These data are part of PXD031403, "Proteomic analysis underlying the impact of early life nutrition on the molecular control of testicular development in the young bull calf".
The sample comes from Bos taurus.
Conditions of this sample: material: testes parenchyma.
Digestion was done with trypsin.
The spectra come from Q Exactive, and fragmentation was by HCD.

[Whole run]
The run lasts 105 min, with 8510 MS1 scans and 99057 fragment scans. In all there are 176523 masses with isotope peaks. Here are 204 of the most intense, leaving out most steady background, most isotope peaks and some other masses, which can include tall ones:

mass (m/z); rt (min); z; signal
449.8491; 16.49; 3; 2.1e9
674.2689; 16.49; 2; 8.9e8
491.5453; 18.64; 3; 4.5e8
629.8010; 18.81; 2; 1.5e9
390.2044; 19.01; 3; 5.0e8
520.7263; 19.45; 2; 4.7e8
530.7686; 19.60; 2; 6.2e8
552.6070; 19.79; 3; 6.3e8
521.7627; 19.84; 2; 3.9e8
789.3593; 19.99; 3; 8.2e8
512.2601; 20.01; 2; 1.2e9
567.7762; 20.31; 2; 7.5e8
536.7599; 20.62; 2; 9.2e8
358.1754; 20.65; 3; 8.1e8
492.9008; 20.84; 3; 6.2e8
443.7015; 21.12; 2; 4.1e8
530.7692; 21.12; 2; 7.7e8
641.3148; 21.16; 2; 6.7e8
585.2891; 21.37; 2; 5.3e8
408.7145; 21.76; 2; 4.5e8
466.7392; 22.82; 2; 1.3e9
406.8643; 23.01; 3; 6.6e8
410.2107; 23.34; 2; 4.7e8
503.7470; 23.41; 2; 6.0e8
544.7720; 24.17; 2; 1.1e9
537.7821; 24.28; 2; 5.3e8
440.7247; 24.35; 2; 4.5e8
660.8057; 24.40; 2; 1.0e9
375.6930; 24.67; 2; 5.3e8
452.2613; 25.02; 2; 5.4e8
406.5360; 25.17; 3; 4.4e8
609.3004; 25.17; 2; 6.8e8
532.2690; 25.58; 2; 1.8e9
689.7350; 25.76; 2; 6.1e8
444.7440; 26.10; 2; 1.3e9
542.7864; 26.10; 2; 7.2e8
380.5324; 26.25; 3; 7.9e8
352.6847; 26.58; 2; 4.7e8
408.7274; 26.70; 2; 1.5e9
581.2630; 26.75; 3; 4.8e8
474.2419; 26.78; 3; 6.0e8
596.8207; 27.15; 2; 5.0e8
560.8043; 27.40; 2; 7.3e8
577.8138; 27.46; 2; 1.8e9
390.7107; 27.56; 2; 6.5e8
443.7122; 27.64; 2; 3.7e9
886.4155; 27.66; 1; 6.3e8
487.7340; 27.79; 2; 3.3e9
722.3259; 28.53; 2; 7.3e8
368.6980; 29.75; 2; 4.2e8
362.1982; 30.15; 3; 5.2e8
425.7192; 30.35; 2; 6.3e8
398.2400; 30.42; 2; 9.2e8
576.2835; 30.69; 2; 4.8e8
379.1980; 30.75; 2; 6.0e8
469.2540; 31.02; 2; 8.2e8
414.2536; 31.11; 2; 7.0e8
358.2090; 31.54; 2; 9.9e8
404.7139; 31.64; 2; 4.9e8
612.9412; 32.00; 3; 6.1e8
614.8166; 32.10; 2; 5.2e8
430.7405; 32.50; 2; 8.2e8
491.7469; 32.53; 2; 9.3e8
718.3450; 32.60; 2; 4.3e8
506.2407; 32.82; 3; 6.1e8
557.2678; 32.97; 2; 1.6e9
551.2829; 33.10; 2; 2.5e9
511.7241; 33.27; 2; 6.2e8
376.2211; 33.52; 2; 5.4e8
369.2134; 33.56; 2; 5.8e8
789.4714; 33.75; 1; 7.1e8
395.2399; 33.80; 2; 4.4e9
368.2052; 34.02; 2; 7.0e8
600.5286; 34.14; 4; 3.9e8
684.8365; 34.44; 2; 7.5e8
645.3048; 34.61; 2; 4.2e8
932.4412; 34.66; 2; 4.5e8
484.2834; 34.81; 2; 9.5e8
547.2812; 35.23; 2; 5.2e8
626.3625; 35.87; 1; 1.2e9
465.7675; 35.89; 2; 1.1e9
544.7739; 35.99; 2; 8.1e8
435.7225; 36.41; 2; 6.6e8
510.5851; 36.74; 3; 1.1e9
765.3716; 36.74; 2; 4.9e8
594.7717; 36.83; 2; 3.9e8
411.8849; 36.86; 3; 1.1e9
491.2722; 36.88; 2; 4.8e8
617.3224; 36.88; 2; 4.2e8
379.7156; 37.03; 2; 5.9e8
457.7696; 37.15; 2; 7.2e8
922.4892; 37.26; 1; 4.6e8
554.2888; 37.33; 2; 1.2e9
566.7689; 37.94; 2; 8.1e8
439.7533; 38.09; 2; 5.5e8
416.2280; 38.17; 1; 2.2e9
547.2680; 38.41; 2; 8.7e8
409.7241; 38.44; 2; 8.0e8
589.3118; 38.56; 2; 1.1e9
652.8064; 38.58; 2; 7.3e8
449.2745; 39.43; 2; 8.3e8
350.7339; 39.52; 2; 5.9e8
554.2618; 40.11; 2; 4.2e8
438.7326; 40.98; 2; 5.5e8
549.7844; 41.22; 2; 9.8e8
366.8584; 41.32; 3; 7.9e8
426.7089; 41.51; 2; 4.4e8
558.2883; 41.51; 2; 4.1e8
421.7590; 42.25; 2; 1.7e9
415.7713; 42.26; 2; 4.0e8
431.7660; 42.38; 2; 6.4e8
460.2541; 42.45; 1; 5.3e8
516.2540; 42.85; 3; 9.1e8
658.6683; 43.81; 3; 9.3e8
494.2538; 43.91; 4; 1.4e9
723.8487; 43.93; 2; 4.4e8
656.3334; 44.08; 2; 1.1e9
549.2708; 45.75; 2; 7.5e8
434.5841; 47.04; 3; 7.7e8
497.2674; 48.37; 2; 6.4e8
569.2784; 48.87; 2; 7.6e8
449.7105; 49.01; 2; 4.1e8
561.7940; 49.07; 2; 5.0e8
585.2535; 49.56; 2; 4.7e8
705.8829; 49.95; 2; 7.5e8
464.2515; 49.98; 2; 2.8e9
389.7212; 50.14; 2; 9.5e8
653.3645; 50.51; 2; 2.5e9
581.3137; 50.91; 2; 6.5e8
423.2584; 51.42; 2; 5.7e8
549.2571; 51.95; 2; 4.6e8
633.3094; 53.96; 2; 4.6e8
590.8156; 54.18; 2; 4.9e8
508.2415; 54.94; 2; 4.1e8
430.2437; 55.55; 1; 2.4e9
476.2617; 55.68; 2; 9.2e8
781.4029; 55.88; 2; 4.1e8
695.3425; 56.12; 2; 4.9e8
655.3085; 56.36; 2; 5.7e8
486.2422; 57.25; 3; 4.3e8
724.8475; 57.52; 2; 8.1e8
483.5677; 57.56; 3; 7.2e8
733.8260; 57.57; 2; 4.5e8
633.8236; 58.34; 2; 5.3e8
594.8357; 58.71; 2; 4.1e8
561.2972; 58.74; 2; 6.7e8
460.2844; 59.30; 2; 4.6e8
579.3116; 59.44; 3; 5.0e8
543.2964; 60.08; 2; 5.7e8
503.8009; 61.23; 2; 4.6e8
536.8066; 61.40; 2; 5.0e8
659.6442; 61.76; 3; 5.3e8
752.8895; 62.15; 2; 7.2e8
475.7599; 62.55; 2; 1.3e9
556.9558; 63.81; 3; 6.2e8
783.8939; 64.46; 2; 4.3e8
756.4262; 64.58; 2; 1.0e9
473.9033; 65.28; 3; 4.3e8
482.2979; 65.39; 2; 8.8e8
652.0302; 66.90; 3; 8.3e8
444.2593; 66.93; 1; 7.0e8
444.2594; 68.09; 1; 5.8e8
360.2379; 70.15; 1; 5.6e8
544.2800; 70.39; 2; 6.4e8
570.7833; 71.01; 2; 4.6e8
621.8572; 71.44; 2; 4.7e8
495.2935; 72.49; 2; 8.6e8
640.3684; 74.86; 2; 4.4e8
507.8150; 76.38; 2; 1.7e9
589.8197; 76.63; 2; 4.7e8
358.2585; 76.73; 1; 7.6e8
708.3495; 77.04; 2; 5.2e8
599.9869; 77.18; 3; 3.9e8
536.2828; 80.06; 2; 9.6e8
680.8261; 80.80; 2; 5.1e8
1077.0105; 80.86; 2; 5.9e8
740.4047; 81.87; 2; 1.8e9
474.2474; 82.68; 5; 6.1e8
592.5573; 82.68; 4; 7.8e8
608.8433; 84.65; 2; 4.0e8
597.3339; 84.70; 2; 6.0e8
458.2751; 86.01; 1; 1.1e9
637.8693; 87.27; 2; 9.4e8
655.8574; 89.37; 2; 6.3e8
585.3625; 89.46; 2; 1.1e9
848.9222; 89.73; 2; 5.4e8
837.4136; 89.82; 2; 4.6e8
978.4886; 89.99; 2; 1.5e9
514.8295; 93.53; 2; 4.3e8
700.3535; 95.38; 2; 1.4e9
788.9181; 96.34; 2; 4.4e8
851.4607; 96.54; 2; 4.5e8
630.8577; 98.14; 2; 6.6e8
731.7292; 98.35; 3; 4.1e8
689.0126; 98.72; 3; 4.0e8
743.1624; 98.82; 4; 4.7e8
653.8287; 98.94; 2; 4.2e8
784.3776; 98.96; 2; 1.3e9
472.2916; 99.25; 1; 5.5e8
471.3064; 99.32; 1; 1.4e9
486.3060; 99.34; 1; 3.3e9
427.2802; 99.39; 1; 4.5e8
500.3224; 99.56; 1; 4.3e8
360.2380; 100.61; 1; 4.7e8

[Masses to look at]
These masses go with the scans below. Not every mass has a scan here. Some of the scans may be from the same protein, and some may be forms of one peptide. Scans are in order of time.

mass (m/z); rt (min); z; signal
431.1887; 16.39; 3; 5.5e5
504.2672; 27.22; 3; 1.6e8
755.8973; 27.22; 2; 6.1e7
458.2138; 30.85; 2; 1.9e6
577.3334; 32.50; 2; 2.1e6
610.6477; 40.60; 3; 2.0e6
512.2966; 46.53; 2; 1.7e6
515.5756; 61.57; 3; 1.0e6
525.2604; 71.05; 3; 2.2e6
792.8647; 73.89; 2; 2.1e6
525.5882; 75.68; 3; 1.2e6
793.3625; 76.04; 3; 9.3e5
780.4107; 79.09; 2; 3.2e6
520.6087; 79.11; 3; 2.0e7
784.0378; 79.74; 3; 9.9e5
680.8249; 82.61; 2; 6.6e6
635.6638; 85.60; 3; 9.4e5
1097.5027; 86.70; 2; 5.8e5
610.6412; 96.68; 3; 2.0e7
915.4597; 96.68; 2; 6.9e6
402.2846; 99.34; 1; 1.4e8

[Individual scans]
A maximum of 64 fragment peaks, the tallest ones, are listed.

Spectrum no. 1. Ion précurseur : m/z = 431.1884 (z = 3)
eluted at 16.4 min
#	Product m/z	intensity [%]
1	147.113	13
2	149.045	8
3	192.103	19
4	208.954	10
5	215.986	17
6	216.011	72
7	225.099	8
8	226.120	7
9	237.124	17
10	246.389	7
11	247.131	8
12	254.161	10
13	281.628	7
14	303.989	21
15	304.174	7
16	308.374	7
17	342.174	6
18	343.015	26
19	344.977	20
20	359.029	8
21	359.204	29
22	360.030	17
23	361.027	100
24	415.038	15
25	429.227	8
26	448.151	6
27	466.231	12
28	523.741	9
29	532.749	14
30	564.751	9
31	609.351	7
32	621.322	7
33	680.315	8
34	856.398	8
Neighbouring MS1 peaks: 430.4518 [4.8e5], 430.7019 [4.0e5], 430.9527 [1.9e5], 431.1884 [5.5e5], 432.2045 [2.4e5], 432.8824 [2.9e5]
Peptide: none found

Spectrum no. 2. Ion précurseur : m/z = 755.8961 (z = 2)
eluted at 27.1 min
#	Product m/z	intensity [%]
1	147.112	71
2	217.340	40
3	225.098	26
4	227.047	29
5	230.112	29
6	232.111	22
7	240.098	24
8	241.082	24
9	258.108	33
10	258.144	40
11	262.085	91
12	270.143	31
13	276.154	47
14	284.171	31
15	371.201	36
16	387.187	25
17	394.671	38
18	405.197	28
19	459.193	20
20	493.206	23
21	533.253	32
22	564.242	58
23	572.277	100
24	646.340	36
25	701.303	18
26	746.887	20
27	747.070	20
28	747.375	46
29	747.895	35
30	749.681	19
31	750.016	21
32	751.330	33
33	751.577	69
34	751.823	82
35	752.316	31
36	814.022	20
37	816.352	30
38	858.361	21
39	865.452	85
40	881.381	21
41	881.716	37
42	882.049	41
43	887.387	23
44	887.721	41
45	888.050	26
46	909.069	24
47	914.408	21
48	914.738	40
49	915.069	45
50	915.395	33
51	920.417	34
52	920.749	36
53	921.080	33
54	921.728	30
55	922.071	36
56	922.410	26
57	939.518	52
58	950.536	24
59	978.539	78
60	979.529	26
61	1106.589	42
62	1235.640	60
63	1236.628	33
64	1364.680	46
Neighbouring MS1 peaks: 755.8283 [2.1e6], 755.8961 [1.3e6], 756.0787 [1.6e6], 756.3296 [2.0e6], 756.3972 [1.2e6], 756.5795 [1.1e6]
Peptide: REATNPPVIQEEK
ID confidence: 0.99
Protein: Protein disulfide-isomerase A3 (PDIA3, P38657)
Fragment annotation: 147.112 y1 | 258.144 y2-H2O | 276.154 y2 | 387.187 y3-H2O | 405.197 y3 | 533.253 y4 | 572.277 b5 | 646.340 y5 | 746.887 precursor-H2O^2+ | 747.375 precursor-NH3^2+ | 865.452 b8 | 939.518 y8 | 950.536 a9 | 978.539 b9 | 1106.589 b10 | 1235.640 b11 | 1364.680 b12

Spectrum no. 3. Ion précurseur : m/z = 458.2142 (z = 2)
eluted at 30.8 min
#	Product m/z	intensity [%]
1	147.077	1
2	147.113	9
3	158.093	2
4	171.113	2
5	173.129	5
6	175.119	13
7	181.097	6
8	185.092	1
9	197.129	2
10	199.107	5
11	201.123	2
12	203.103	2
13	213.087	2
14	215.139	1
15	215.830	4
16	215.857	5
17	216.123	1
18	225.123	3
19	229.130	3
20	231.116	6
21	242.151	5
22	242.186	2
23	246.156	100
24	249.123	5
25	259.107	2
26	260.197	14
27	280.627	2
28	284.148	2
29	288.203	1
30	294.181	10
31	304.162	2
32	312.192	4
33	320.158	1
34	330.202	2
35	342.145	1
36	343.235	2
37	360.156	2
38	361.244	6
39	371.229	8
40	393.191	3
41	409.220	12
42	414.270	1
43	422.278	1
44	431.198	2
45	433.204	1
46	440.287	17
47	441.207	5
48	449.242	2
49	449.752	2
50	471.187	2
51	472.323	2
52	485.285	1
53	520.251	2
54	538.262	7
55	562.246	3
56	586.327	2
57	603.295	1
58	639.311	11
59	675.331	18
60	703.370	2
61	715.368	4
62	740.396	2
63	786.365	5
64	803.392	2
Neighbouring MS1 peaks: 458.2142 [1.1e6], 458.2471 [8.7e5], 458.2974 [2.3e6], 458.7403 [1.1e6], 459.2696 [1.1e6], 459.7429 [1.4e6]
Peptide: EFTEYAR
ID confidence: 0.99
Protein: Large ribosomal subunit protein mL45 (MRPL45, Q3T142)
Fragment annotation: 158.093 y1-NH3 | 175.119 y1 | 229.130 y2-NH3 | 246.156 y2 | 249.123 a2 | 259.107 b2-H2O | 320.158 y5^2+ | 360.156 b3-H2O | 409.220 y3 | 520.251 y4-H2O | 538.262 y4 | 639.311 y5

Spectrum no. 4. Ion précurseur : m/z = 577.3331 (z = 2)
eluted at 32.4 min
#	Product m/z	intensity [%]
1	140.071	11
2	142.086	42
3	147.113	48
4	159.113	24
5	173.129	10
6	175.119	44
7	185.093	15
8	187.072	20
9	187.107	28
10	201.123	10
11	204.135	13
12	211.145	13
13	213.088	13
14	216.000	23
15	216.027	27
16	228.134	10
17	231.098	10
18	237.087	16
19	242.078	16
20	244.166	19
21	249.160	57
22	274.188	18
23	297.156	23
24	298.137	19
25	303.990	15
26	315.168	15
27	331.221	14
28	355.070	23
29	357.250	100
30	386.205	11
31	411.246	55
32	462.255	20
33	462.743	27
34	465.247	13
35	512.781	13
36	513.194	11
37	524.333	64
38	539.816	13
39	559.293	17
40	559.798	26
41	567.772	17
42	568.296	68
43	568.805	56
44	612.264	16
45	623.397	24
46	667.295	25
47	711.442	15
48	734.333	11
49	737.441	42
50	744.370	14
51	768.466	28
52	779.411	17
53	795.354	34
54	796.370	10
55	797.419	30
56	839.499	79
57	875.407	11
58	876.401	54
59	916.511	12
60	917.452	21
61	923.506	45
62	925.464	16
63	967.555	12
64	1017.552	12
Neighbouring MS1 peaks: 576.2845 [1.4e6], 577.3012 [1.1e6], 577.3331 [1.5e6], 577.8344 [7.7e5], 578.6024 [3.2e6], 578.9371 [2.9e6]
Peptide: K[Carboxymethyl]QAGPASVPLK
ID confidence: 0.75
Protein: Protein disulfide-isomerase A3 (PDIA3, P38657), if the peptide is right
Fragment annotation: 147.113 y1 | 159.113 a1 | 297.156 b2-H2O | 298.137 b2-NH3 | 315.168 b2 | 357.250 y3 | 386.205 b3 | 411.246 y9-H2O^2+ | 711.442 y7 | 768.466 y8 | 779.411 b8-H2O | 797.419 b8 | 839.499 y9 | 967.555 y10

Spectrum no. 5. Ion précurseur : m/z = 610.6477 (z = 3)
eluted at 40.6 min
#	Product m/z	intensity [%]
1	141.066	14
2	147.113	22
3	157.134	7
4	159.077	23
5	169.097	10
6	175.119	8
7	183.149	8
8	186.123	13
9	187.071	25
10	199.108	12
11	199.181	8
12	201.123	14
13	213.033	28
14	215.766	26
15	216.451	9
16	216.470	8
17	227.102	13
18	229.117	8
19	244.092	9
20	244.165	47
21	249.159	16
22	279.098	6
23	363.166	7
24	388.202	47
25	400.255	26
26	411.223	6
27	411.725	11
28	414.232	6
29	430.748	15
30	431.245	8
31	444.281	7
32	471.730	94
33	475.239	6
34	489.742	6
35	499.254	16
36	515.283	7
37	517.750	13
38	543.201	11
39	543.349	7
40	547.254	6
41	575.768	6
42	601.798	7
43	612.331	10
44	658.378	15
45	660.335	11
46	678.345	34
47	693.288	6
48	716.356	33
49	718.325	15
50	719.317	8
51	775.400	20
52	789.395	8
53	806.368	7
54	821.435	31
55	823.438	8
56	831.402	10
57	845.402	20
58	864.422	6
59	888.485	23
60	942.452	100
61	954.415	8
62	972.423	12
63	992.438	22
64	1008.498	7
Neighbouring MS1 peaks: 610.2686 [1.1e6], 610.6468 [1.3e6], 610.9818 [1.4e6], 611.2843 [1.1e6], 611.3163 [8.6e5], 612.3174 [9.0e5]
Peptide: YLK[Carbamidomethyl]SEPIPESNDGPVK
ID confidence: 0.65
Protein: Protein disulfide-isomerase A3 (PDIA3, P38657), if the peptide is right
Fragment annotation: 147.113 y1 | 199.108 internal EP-CO | 227.102 internal EP | 249.159 a2 | 388.202 b6^2+ | 400.255 y4 | 471.730 y9^2+ | 499.254 internal K[Carbamidomethyl]SEP | 515.283 y5 | 543.201 internal PESND | 660.335 b5-H2O | 678.345 b5 | 716.356 y7 | 775.400 b6 | 845.402 y8 | 888.485 b7 | 942.452 y9

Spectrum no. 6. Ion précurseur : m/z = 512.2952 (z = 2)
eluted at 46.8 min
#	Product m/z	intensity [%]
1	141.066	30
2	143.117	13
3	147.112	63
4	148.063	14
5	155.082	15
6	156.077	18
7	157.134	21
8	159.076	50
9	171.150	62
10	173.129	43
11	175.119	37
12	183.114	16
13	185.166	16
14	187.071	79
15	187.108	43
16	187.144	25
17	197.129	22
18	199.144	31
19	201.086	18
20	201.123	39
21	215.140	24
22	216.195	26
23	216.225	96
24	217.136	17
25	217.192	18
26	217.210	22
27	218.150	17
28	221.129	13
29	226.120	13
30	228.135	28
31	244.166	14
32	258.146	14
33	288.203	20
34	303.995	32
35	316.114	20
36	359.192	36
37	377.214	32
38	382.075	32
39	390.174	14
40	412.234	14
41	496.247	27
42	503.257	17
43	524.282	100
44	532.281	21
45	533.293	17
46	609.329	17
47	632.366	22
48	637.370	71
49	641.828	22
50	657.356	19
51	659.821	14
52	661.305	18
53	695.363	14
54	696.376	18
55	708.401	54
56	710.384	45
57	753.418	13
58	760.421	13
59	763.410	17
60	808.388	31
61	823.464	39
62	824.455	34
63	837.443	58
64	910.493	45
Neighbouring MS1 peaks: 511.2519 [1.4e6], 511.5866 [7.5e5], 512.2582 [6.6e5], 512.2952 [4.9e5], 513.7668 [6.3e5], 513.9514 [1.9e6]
Peptide: LSLTLHPDK
ID confidence: 0.99
Protein: DnaJ homolog subfamily C member 1 (DNAJC1, F1MJX8)
Fragment annotation: 147.112 y1 | 173.129 a2 | 183.114 b2-H2O | 201.123 b2 | 359.192 y3 | 412.234 y7^2+ | 496.247 y4 | 609.329 y5 | 710.384 y6 | 823.464 y7 | 910.493 y8
Apparently also in the isolation window: GEEALFTTR/2 at m/z 512.26, with 175.119 y1 | 187.071 b2 | 316.114 b3 | 377.214 y3 | 524.282 y4 | 708.401 y6 | 837.443 y7

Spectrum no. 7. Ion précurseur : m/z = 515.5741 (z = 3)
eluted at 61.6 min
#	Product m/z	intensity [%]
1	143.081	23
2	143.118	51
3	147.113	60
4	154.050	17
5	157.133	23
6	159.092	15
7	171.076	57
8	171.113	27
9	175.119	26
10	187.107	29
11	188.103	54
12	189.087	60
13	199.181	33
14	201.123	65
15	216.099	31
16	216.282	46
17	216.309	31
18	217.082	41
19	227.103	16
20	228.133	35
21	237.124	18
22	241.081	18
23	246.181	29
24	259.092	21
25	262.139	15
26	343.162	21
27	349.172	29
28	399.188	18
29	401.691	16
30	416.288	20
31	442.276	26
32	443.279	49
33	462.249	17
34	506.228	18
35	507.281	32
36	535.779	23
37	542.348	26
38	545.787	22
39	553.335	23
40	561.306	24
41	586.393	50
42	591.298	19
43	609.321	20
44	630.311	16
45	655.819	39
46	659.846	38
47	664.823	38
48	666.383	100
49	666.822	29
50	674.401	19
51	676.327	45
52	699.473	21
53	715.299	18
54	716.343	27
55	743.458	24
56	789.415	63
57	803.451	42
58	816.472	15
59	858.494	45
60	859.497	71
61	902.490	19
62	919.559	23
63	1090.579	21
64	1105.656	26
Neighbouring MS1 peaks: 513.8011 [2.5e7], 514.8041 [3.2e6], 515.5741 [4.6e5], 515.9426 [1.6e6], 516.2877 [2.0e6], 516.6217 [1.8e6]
Peptide: SEEEFEK[Carbamidomethyl]FISDK
ID confidence: 0.70
Protein: Protein disulfide-isomerase A3 (PDIA3, P38657), if the peptide is right
Fragment annotation: 147.113 y1 | 189.087 a2 | 217.082 b2 | 262.139 y2 | 349.172 y3 | 535.779 y8^2+ | 591.298 y9-H2O^2+ | 609.321 y5 | 655.819 y10-H2O^2+ | 664.823 y10^2+

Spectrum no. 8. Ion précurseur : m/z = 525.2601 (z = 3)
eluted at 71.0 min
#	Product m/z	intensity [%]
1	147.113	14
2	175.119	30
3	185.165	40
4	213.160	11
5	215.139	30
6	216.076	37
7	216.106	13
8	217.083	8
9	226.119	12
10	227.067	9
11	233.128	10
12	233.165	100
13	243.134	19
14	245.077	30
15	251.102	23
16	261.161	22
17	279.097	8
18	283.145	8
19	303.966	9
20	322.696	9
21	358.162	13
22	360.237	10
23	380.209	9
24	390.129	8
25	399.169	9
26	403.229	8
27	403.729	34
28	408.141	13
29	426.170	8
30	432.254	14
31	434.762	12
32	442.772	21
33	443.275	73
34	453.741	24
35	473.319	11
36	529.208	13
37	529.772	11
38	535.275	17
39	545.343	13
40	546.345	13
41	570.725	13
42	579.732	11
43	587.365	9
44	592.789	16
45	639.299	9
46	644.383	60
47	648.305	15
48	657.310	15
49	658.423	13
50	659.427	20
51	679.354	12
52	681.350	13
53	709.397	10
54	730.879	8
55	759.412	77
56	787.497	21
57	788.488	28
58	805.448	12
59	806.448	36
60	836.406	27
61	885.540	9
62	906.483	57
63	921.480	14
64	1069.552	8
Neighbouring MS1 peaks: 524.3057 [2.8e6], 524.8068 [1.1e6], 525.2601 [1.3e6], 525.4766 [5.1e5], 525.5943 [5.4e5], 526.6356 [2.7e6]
Peptide: FLEDYFDGNLK[Carbamidomethyl]R
ID confidence: 0.90
Protein: Protein disulfide-isomerase A3 (PDIA3, P38657)
Fragment annotation: 175.119 y1 | 233.165 a2 | 261.161 b2 | 322.696 y5^2+ | 358.162 internal LED | 360.237 y2 | 380.209 y6^2+ | 390.129 internal EDY-H2O | 408.141 internal EDY | 453.741 y7^2+ | 473.319 y3 | 535.275 y8^2+ | 587.365 y4 | 592.789 y9^2+ | 644.383 y5 | 648.305 y10-H2O^2+ | 657.310 y10^2+ | 759.412 y6 | 906.483 y7 | 1069.552 y8

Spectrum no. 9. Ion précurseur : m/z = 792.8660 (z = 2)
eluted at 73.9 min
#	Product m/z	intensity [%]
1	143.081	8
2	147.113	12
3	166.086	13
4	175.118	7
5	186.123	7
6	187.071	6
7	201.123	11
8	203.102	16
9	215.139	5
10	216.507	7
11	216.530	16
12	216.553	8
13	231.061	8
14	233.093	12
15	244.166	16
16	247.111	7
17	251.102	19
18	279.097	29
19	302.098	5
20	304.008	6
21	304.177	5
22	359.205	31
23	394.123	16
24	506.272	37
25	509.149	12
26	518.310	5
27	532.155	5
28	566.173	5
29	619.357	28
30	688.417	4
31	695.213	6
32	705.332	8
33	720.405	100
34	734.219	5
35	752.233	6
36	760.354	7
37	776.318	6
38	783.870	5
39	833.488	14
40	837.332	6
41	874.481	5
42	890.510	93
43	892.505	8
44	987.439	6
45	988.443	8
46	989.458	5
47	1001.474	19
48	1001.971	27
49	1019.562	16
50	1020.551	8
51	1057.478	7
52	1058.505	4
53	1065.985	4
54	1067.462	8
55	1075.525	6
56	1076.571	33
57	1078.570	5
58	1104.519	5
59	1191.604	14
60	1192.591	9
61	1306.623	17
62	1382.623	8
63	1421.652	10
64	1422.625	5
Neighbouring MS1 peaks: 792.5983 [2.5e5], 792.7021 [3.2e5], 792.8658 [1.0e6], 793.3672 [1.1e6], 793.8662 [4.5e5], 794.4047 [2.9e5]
Peptide: YDDDGEGITLFRPS
ID confidence: 0.99
Protein: Protein disulfide-isomerase A3 (PDIA3, P38657)
Fragment annotation: 187.071 internal GE | 203.102 y2 | 215.139 internal IT | 231.061 internal DD | 251.102 a2 | 279.097 b2 | 302.098 internal DGE | 304.177 internal FR | 359.205 y3 | 394.123 b3 | 506.272 y4 | 509.149 b4 | 518.310 internal TLFR | 566.173 b5 | 619.357 y5 | 695.213 b6 | 720.405 y6 | 734.219 b7-H2O | 752.233 b7 | 833.488 y7 | 890.510 y8 | 1019.562 y9 | 1076.571 y10 | 1191.604 y11 | 1306.623 y12 | 1382.623 b12 | 1421.652 y13

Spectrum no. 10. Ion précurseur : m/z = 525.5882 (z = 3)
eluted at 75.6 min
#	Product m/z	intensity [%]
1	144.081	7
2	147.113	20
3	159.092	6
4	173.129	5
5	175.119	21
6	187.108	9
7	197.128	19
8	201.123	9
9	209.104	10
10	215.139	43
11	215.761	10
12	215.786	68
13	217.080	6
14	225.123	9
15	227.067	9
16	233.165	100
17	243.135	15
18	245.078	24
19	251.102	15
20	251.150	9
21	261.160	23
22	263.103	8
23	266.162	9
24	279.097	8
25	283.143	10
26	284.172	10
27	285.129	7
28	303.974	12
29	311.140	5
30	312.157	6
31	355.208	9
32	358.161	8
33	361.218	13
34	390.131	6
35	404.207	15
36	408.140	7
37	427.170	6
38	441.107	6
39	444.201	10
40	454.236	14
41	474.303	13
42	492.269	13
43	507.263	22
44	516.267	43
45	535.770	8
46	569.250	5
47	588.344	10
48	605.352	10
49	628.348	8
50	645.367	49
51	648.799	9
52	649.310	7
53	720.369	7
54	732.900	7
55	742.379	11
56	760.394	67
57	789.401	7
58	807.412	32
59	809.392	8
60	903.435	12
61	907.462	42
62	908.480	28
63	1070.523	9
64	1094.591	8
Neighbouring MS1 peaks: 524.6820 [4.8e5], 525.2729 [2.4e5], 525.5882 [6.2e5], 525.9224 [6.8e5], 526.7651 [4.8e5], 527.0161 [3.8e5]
Compared with scan 8, the neutral mass is about 0.98 Da heavier. Recurring here: that scan's b2 and y1. Moved by the same mass: scan 8's y2 to 361.218, y3 to 474.303, y4 to 588.344, y5 to 645.367, y6 to 760.394.
Peptide: FLEDYFDGNLK[Carboxymethyl]R
ID confidence: 0.75
Protein: Protein disulfide-isomerase A3 (PDIA3, P38657), if the peptide is right
Fragment annotation: 175.119 y1 | 233.165 a2 | 261.160 b2 | 358.161 internal LED | 361.218 y2 | 390.131 internal EDY-H2O | 408.140 internal EDY | 454.236 y7^2+ | 474.303 y3 | 535.770 y8^2+ | 588.344 y4 | 645.367 y5 | 648.799 y10-H2O^2+ | 742.379 y6-H2O | 760.394 y6 | 907.462 y7 | 1070.523 y8

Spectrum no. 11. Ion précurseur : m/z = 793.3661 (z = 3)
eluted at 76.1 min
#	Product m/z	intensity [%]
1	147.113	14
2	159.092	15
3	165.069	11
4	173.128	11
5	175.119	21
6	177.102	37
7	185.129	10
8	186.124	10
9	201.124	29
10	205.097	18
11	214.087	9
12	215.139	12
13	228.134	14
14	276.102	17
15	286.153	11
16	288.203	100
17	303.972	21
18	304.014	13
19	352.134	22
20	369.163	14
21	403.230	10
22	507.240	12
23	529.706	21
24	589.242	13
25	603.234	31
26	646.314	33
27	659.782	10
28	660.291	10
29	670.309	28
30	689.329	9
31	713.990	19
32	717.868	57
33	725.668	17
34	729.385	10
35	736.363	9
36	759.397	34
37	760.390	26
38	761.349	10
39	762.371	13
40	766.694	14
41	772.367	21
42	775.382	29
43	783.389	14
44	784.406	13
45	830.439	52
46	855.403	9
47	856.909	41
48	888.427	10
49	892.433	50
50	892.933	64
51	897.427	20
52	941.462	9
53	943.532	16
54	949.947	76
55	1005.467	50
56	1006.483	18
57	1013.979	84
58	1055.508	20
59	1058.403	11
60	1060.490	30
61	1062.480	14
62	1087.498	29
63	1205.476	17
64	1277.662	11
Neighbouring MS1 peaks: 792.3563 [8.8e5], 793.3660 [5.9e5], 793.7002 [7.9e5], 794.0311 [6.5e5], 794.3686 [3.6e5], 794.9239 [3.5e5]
Peptide: GFM[Oxidation]QDAYDGRDYLALNEDLR
ID confidence: 0.50
Competing matches: GFM[Oxidation]QDAYDGRDYIALNEDLR 0.50
The sequence fits with Ile and with Leu.
Protein: MHC class I antigen (A0A7S6SNS8)
Fragment annotation under the best match: 175.119 y1 | 177.102 a2 | 185.129 internal LA | 205.097 b2 | 228.134 internal LN | 276.102 internal M[Oxidation]Q | 288.203 y2 | 352.134 b3 | 403.230 y3 | 646.314 y5 | 717.868 y12^2+ | 759.397 y6 | 775.382 y13^2+ | 830.439 y7 | 856.909 y14^2+ | 892.433 y15^2+ | 892.933 y15^2+ iso1 | 943.532 y8 | 949.947 y16^2+ | 1005.467 y17-NH3^2+ | 1013.979 y17^2+ | 1087.498 y18^2+

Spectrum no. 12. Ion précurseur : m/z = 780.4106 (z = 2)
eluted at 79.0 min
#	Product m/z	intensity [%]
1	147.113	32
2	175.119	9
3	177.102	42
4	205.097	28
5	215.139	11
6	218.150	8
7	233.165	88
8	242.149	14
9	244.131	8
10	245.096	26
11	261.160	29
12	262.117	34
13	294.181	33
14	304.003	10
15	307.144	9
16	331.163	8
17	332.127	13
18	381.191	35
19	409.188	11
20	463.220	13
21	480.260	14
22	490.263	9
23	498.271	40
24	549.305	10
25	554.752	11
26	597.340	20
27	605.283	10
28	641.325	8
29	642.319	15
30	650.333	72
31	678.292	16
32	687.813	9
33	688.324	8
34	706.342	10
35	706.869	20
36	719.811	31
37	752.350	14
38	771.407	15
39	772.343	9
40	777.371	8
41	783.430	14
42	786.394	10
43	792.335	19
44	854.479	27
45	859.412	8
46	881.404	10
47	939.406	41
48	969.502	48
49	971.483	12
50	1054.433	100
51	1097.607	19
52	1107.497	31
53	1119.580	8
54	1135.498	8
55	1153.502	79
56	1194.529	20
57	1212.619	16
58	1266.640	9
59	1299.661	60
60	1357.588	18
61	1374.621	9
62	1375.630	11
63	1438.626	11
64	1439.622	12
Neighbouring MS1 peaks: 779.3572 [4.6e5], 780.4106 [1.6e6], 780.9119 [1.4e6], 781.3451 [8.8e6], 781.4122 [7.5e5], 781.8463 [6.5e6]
Peptide: FISDKDASVVGFFK
ID confidence: 0.99
Protein: Protein disulfide-isomerase A3 (PDIA3, P38657)
Fragment annotation: 147.113 y1 | 233.165 a2 | 244.131 internal DK | 261.160 b2 | 294.181 y2 | 331.163 internal SDK | 463.220 b4 | 480.260 y4-H2O | 498.271 y4 | 549.305 y10^2+ | 597.340 y5 | 641.325 y12-H2O^2+ | 650.333 y12^2+ | 688.324 b6-H2O | 706.342 b6 | 706.869 y13^2+ | 771.407 precursor-H2O^2+ | 777.371 b7 | 783.430 y7 | 854.479 y8 | 969.502 y9 | 1097.607 y10 | 1119.580 b11 | 1212.619 y11 | 1266.640 b12 | 1299.661 y12
Apparently also in the isolation window: GFGFVDFNSEEDAK/2 at m/z 781.34, with 205.097 b2 | 218.150 y2 | 262.117 b3 | 409.188 b4 | 678.292 y6 | 792.335 y7 | 939.406 y8 | 1054.433 y9 | 1153.502 y10 | 1357.588 y12

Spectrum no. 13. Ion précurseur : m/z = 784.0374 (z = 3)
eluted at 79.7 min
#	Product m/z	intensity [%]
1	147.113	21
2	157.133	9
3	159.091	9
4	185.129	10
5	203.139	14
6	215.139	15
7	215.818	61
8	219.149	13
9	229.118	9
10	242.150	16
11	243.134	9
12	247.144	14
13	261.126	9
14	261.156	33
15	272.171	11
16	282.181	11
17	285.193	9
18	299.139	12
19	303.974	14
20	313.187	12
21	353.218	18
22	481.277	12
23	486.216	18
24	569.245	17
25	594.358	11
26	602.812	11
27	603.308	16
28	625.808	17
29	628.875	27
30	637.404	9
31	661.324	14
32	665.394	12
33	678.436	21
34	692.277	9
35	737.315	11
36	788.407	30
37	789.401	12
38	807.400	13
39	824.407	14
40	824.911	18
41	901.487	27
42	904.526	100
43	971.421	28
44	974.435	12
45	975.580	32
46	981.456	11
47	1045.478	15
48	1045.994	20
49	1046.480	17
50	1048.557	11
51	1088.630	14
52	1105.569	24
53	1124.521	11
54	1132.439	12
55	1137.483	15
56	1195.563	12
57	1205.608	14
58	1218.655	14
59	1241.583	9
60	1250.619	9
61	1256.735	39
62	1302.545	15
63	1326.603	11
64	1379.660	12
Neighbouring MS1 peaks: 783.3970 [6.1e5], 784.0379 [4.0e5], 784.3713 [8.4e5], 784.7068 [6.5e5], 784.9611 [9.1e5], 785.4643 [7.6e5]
Peptide: not identified

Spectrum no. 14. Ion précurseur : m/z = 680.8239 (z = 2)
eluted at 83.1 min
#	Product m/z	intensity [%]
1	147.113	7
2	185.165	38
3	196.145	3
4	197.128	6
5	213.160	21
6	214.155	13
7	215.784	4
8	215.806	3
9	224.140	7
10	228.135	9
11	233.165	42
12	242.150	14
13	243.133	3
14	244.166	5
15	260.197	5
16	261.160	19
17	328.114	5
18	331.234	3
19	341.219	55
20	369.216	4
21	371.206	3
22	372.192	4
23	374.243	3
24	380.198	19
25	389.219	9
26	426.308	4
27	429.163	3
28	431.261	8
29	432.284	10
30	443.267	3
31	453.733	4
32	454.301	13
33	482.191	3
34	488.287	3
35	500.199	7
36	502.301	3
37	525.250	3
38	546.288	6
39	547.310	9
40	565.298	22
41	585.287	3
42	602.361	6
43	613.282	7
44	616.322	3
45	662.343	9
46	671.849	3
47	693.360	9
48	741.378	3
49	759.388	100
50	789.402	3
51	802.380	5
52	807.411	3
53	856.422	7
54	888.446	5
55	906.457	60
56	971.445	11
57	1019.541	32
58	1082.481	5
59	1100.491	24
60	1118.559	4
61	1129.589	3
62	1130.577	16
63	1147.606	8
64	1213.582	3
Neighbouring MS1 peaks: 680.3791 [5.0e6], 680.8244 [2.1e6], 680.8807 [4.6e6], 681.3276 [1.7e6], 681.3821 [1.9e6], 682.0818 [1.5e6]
Relative to scan 8, this peptide measures about 213.13 Da lighter. The peaks in common include scan 8's b2. Shifted by that mass: scan 8's y2 to 147.113 (y1 here), y3 to 260.197 (y2 here), y4 to 374.243 (y3 here), y5 to 431.261 (y4 here), y6 to 546.288 (y5 here).
Peptide: FLEDYFDGNLK
ID confidence: 0.99
Protein: Protein disulfide-isomerase A3 (PDIA3, P38657)
Fragment annotation: 147.113 y1 | 233.165 a2 | 260.197 y2 | 261.160 b2 | 372.192 b3-H2O | 374.243 y3 | 431.261 y4 | 546.288 y5 | 693.360 y6 | 856.422 y7 | 971.445 y8 | 1082.481 y9-H2O | 1100.491 y9 | 1213.582 y10
Apparently also in the isolation window: LVQLFPDDTALK/2 at m/z 680.38, with 213.160 b2 | 331.234 y3 | 341.219 b3 | 432.284 y4 | 454.301 b4 | 547.310 y5 | 759.388 y7 | 906.457 y8 | 1019.541 y9 | 1147.606 y10

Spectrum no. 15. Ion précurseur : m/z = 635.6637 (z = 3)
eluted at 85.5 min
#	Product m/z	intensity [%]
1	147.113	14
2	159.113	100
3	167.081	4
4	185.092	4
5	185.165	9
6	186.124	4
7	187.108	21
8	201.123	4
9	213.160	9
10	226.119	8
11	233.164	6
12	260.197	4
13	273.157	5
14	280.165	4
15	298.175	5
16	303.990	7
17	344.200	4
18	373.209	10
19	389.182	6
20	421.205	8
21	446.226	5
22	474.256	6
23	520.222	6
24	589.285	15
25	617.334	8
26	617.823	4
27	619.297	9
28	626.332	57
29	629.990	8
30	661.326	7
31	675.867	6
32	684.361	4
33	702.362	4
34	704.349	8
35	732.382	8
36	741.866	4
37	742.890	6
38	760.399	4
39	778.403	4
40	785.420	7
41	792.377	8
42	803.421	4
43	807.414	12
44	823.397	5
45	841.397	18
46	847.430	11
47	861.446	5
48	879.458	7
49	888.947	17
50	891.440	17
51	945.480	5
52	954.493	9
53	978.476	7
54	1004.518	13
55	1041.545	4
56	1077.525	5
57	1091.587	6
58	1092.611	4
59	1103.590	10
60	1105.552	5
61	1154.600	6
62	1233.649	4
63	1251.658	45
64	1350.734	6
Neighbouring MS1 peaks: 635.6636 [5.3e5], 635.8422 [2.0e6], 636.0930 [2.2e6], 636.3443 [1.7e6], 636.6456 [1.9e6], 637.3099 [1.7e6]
Peptide: KYEGGRELSDFISYLK
ID confidence: 0.90
Protein: Protein disulfide-isomerase A3 (PDIA3, P38657)
Fragment annotation: 147.113 y1 | 260.197 y2 | 421.205 b3 | 629.990 precursor-NH3^3+ | 741.866 b13^2+ | 742.890 y13^2+ | 807.414 y14^2+ | 823.397 b14^2+ | 888.947 y15^2+ | 954.493 y8-H2O

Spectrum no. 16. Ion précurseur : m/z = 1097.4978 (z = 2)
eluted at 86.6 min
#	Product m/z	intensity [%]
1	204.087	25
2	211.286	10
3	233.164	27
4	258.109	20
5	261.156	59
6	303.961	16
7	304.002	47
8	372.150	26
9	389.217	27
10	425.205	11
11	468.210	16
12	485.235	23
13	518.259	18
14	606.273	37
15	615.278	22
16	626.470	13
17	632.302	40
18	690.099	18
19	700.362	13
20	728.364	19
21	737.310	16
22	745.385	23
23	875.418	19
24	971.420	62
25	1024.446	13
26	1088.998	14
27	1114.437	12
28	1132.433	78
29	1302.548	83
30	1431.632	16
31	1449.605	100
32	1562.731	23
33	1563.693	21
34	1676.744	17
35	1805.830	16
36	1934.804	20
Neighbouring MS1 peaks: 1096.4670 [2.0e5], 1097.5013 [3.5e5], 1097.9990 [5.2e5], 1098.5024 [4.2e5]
Peptide: unidentified

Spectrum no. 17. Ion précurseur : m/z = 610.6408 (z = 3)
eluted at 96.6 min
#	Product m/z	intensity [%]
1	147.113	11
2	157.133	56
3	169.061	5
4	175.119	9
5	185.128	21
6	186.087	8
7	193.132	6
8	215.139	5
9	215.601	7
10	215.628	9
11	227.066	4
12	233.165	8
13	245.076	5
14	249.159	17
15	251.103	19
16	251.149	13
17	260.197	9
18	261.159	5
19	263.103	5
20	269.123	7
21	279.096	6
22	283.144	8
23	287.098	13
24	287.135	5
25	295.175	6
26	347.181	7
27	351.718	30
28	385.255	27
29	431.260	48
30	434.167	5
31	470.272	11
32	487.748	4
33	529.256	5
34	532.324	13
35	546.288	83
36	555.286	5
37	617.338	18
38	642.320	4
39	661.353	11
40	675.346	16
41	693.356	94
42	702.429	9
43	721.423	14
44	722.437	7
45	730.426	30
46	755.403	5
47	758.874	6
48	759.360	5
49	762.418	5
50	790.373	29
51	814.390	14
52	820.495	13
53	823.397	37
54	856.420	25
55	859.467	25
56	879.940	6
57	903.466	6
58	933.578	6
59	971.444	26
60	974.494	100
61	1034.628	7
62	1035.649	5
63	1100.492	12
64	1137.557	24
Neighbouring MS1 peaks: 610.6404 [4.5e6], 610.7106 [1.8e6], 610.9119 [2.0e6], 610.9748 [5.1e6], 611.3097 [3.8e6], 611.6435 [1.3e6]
Compared with scan 14, the neutral mass is about 469.27 Da heavier. The peaks in common include that scan's y1, y2, y4, y5, y6, y7, y8 and y9. Moved by the same mass: that scan's b2 to 730.426 (b6 here).
Peptide: ALERFLEDYFDGNLK
ID confidence: 0.99
Protein: Protein disulfide-isomerase A3 (PDIA3, P38657)
Fragment annotation: 147.113 y1 | 157.133 a2 | 185.128 b2 | 227.066 internal ED-H2O | 233.165 internal FL-CO | 245.076 internal ED | 251.103 internal DY-CO | 260.197 y2 | 261.159 internal FL | 263.103 internal FD | 279.096 internal DY | 287.098 internal DGN | 347.181 y6^2+ | 431.260 y4 | 434.167 internal FDGN | 470.272 b4 | 487.748 b8^2+ | 529.256 y5-NH3 | 546.288 y5 | 617.338 b5 | 675.346 y6-H2O | 693.356 y6 | 702.429 a6 | 730.426 b6 | 758.874 y12^2+ | 814.390 y13-H2O^2+ | 823.397 y13^2+ | 856.420 y7 | 859.467 b7 | 879.940 y14^2+ | 971.444 y8 | 974.494 b8 | 1100.492 y9 | 1137.557 b9
Apparently also in the isolation window: GQTLVVQFTVK/2 at m/z 610.36, with 186.087 b2 | 287.135 b3 | 721.423 y6 | 820.495 y7 | 933.578 y8 | 1034.628 y9

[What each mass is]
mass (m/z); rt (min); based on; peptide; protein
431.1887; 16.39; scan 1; unknown; -
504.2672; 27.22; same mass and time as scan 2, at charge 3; REATNPPVIQEEK; PDIA3
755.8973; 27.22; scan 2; REATNPPVIQEEK; PDIA3
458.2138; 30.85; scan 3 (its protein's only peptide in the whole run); EFTEYAR; MRPL45 (rests on one peptide)
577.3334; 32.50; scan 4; K[Carboxymethyl]QAGPASVPLK (uncertain); PDIA3, if the peptide is right
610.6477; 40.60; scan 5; YLK[Carbamidomethyl]SEPIPESNDGPVK (uncertain); PDIA3, if the peptide is right
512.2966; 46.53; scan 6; LSLTLHPDK; DNAJC1
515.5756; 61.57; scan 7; SEEEFEK[Carbamidomethyl]FISDK (uncertain); PDIA3, if the peptide is right
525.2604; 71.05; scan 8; FLEDYFDGNLK[Carbamidomethyl]R; PDIA3
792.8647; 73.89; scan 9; YDDDGEGITLFRPS; PDIA3
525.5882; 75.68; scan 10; FLEDYFDGNLK[Carboxymethyl]R (uncertain); PDIA3, if the peptide is right
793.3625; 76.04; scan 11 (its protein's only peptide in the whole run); GFM[Oxidation]QDAYDGRDYLALNEDLR (I or L uncertain); MHC class I antigen (A0A7S6SNS8) (rests on one peptide)
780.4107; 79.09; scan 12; FISDKDASVVGFFK; PDIA3
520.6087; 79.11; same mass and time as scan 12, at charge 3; FISDKDASVVGFFK; PDIA3
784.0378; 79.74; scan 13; unknown; -
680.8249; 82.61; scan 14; FLEDYFDGNLK; PDIA3
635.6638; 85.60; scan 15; KYEGGRELSDFISYLK; PDIA3
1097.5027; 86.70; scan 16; unknown; -
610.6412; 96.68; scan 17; ALERFLEDYFDGNLK; PDIA3
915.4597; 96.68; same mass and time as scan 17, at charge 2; ALERFLEDYFDGNLK; PDIA3
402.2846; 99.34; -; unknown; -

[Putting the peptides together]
- Scans 2, 8, 9, 12, 14, 15 and 17: 7 peptides of Protein disulfide-isomerase A3 (PDIA3, P38657). These scans cover residues 148-161, 196-209, 348-363 and 466-494 of its 505 residues. Scans 4, 5, 7 and 10 may belong here too.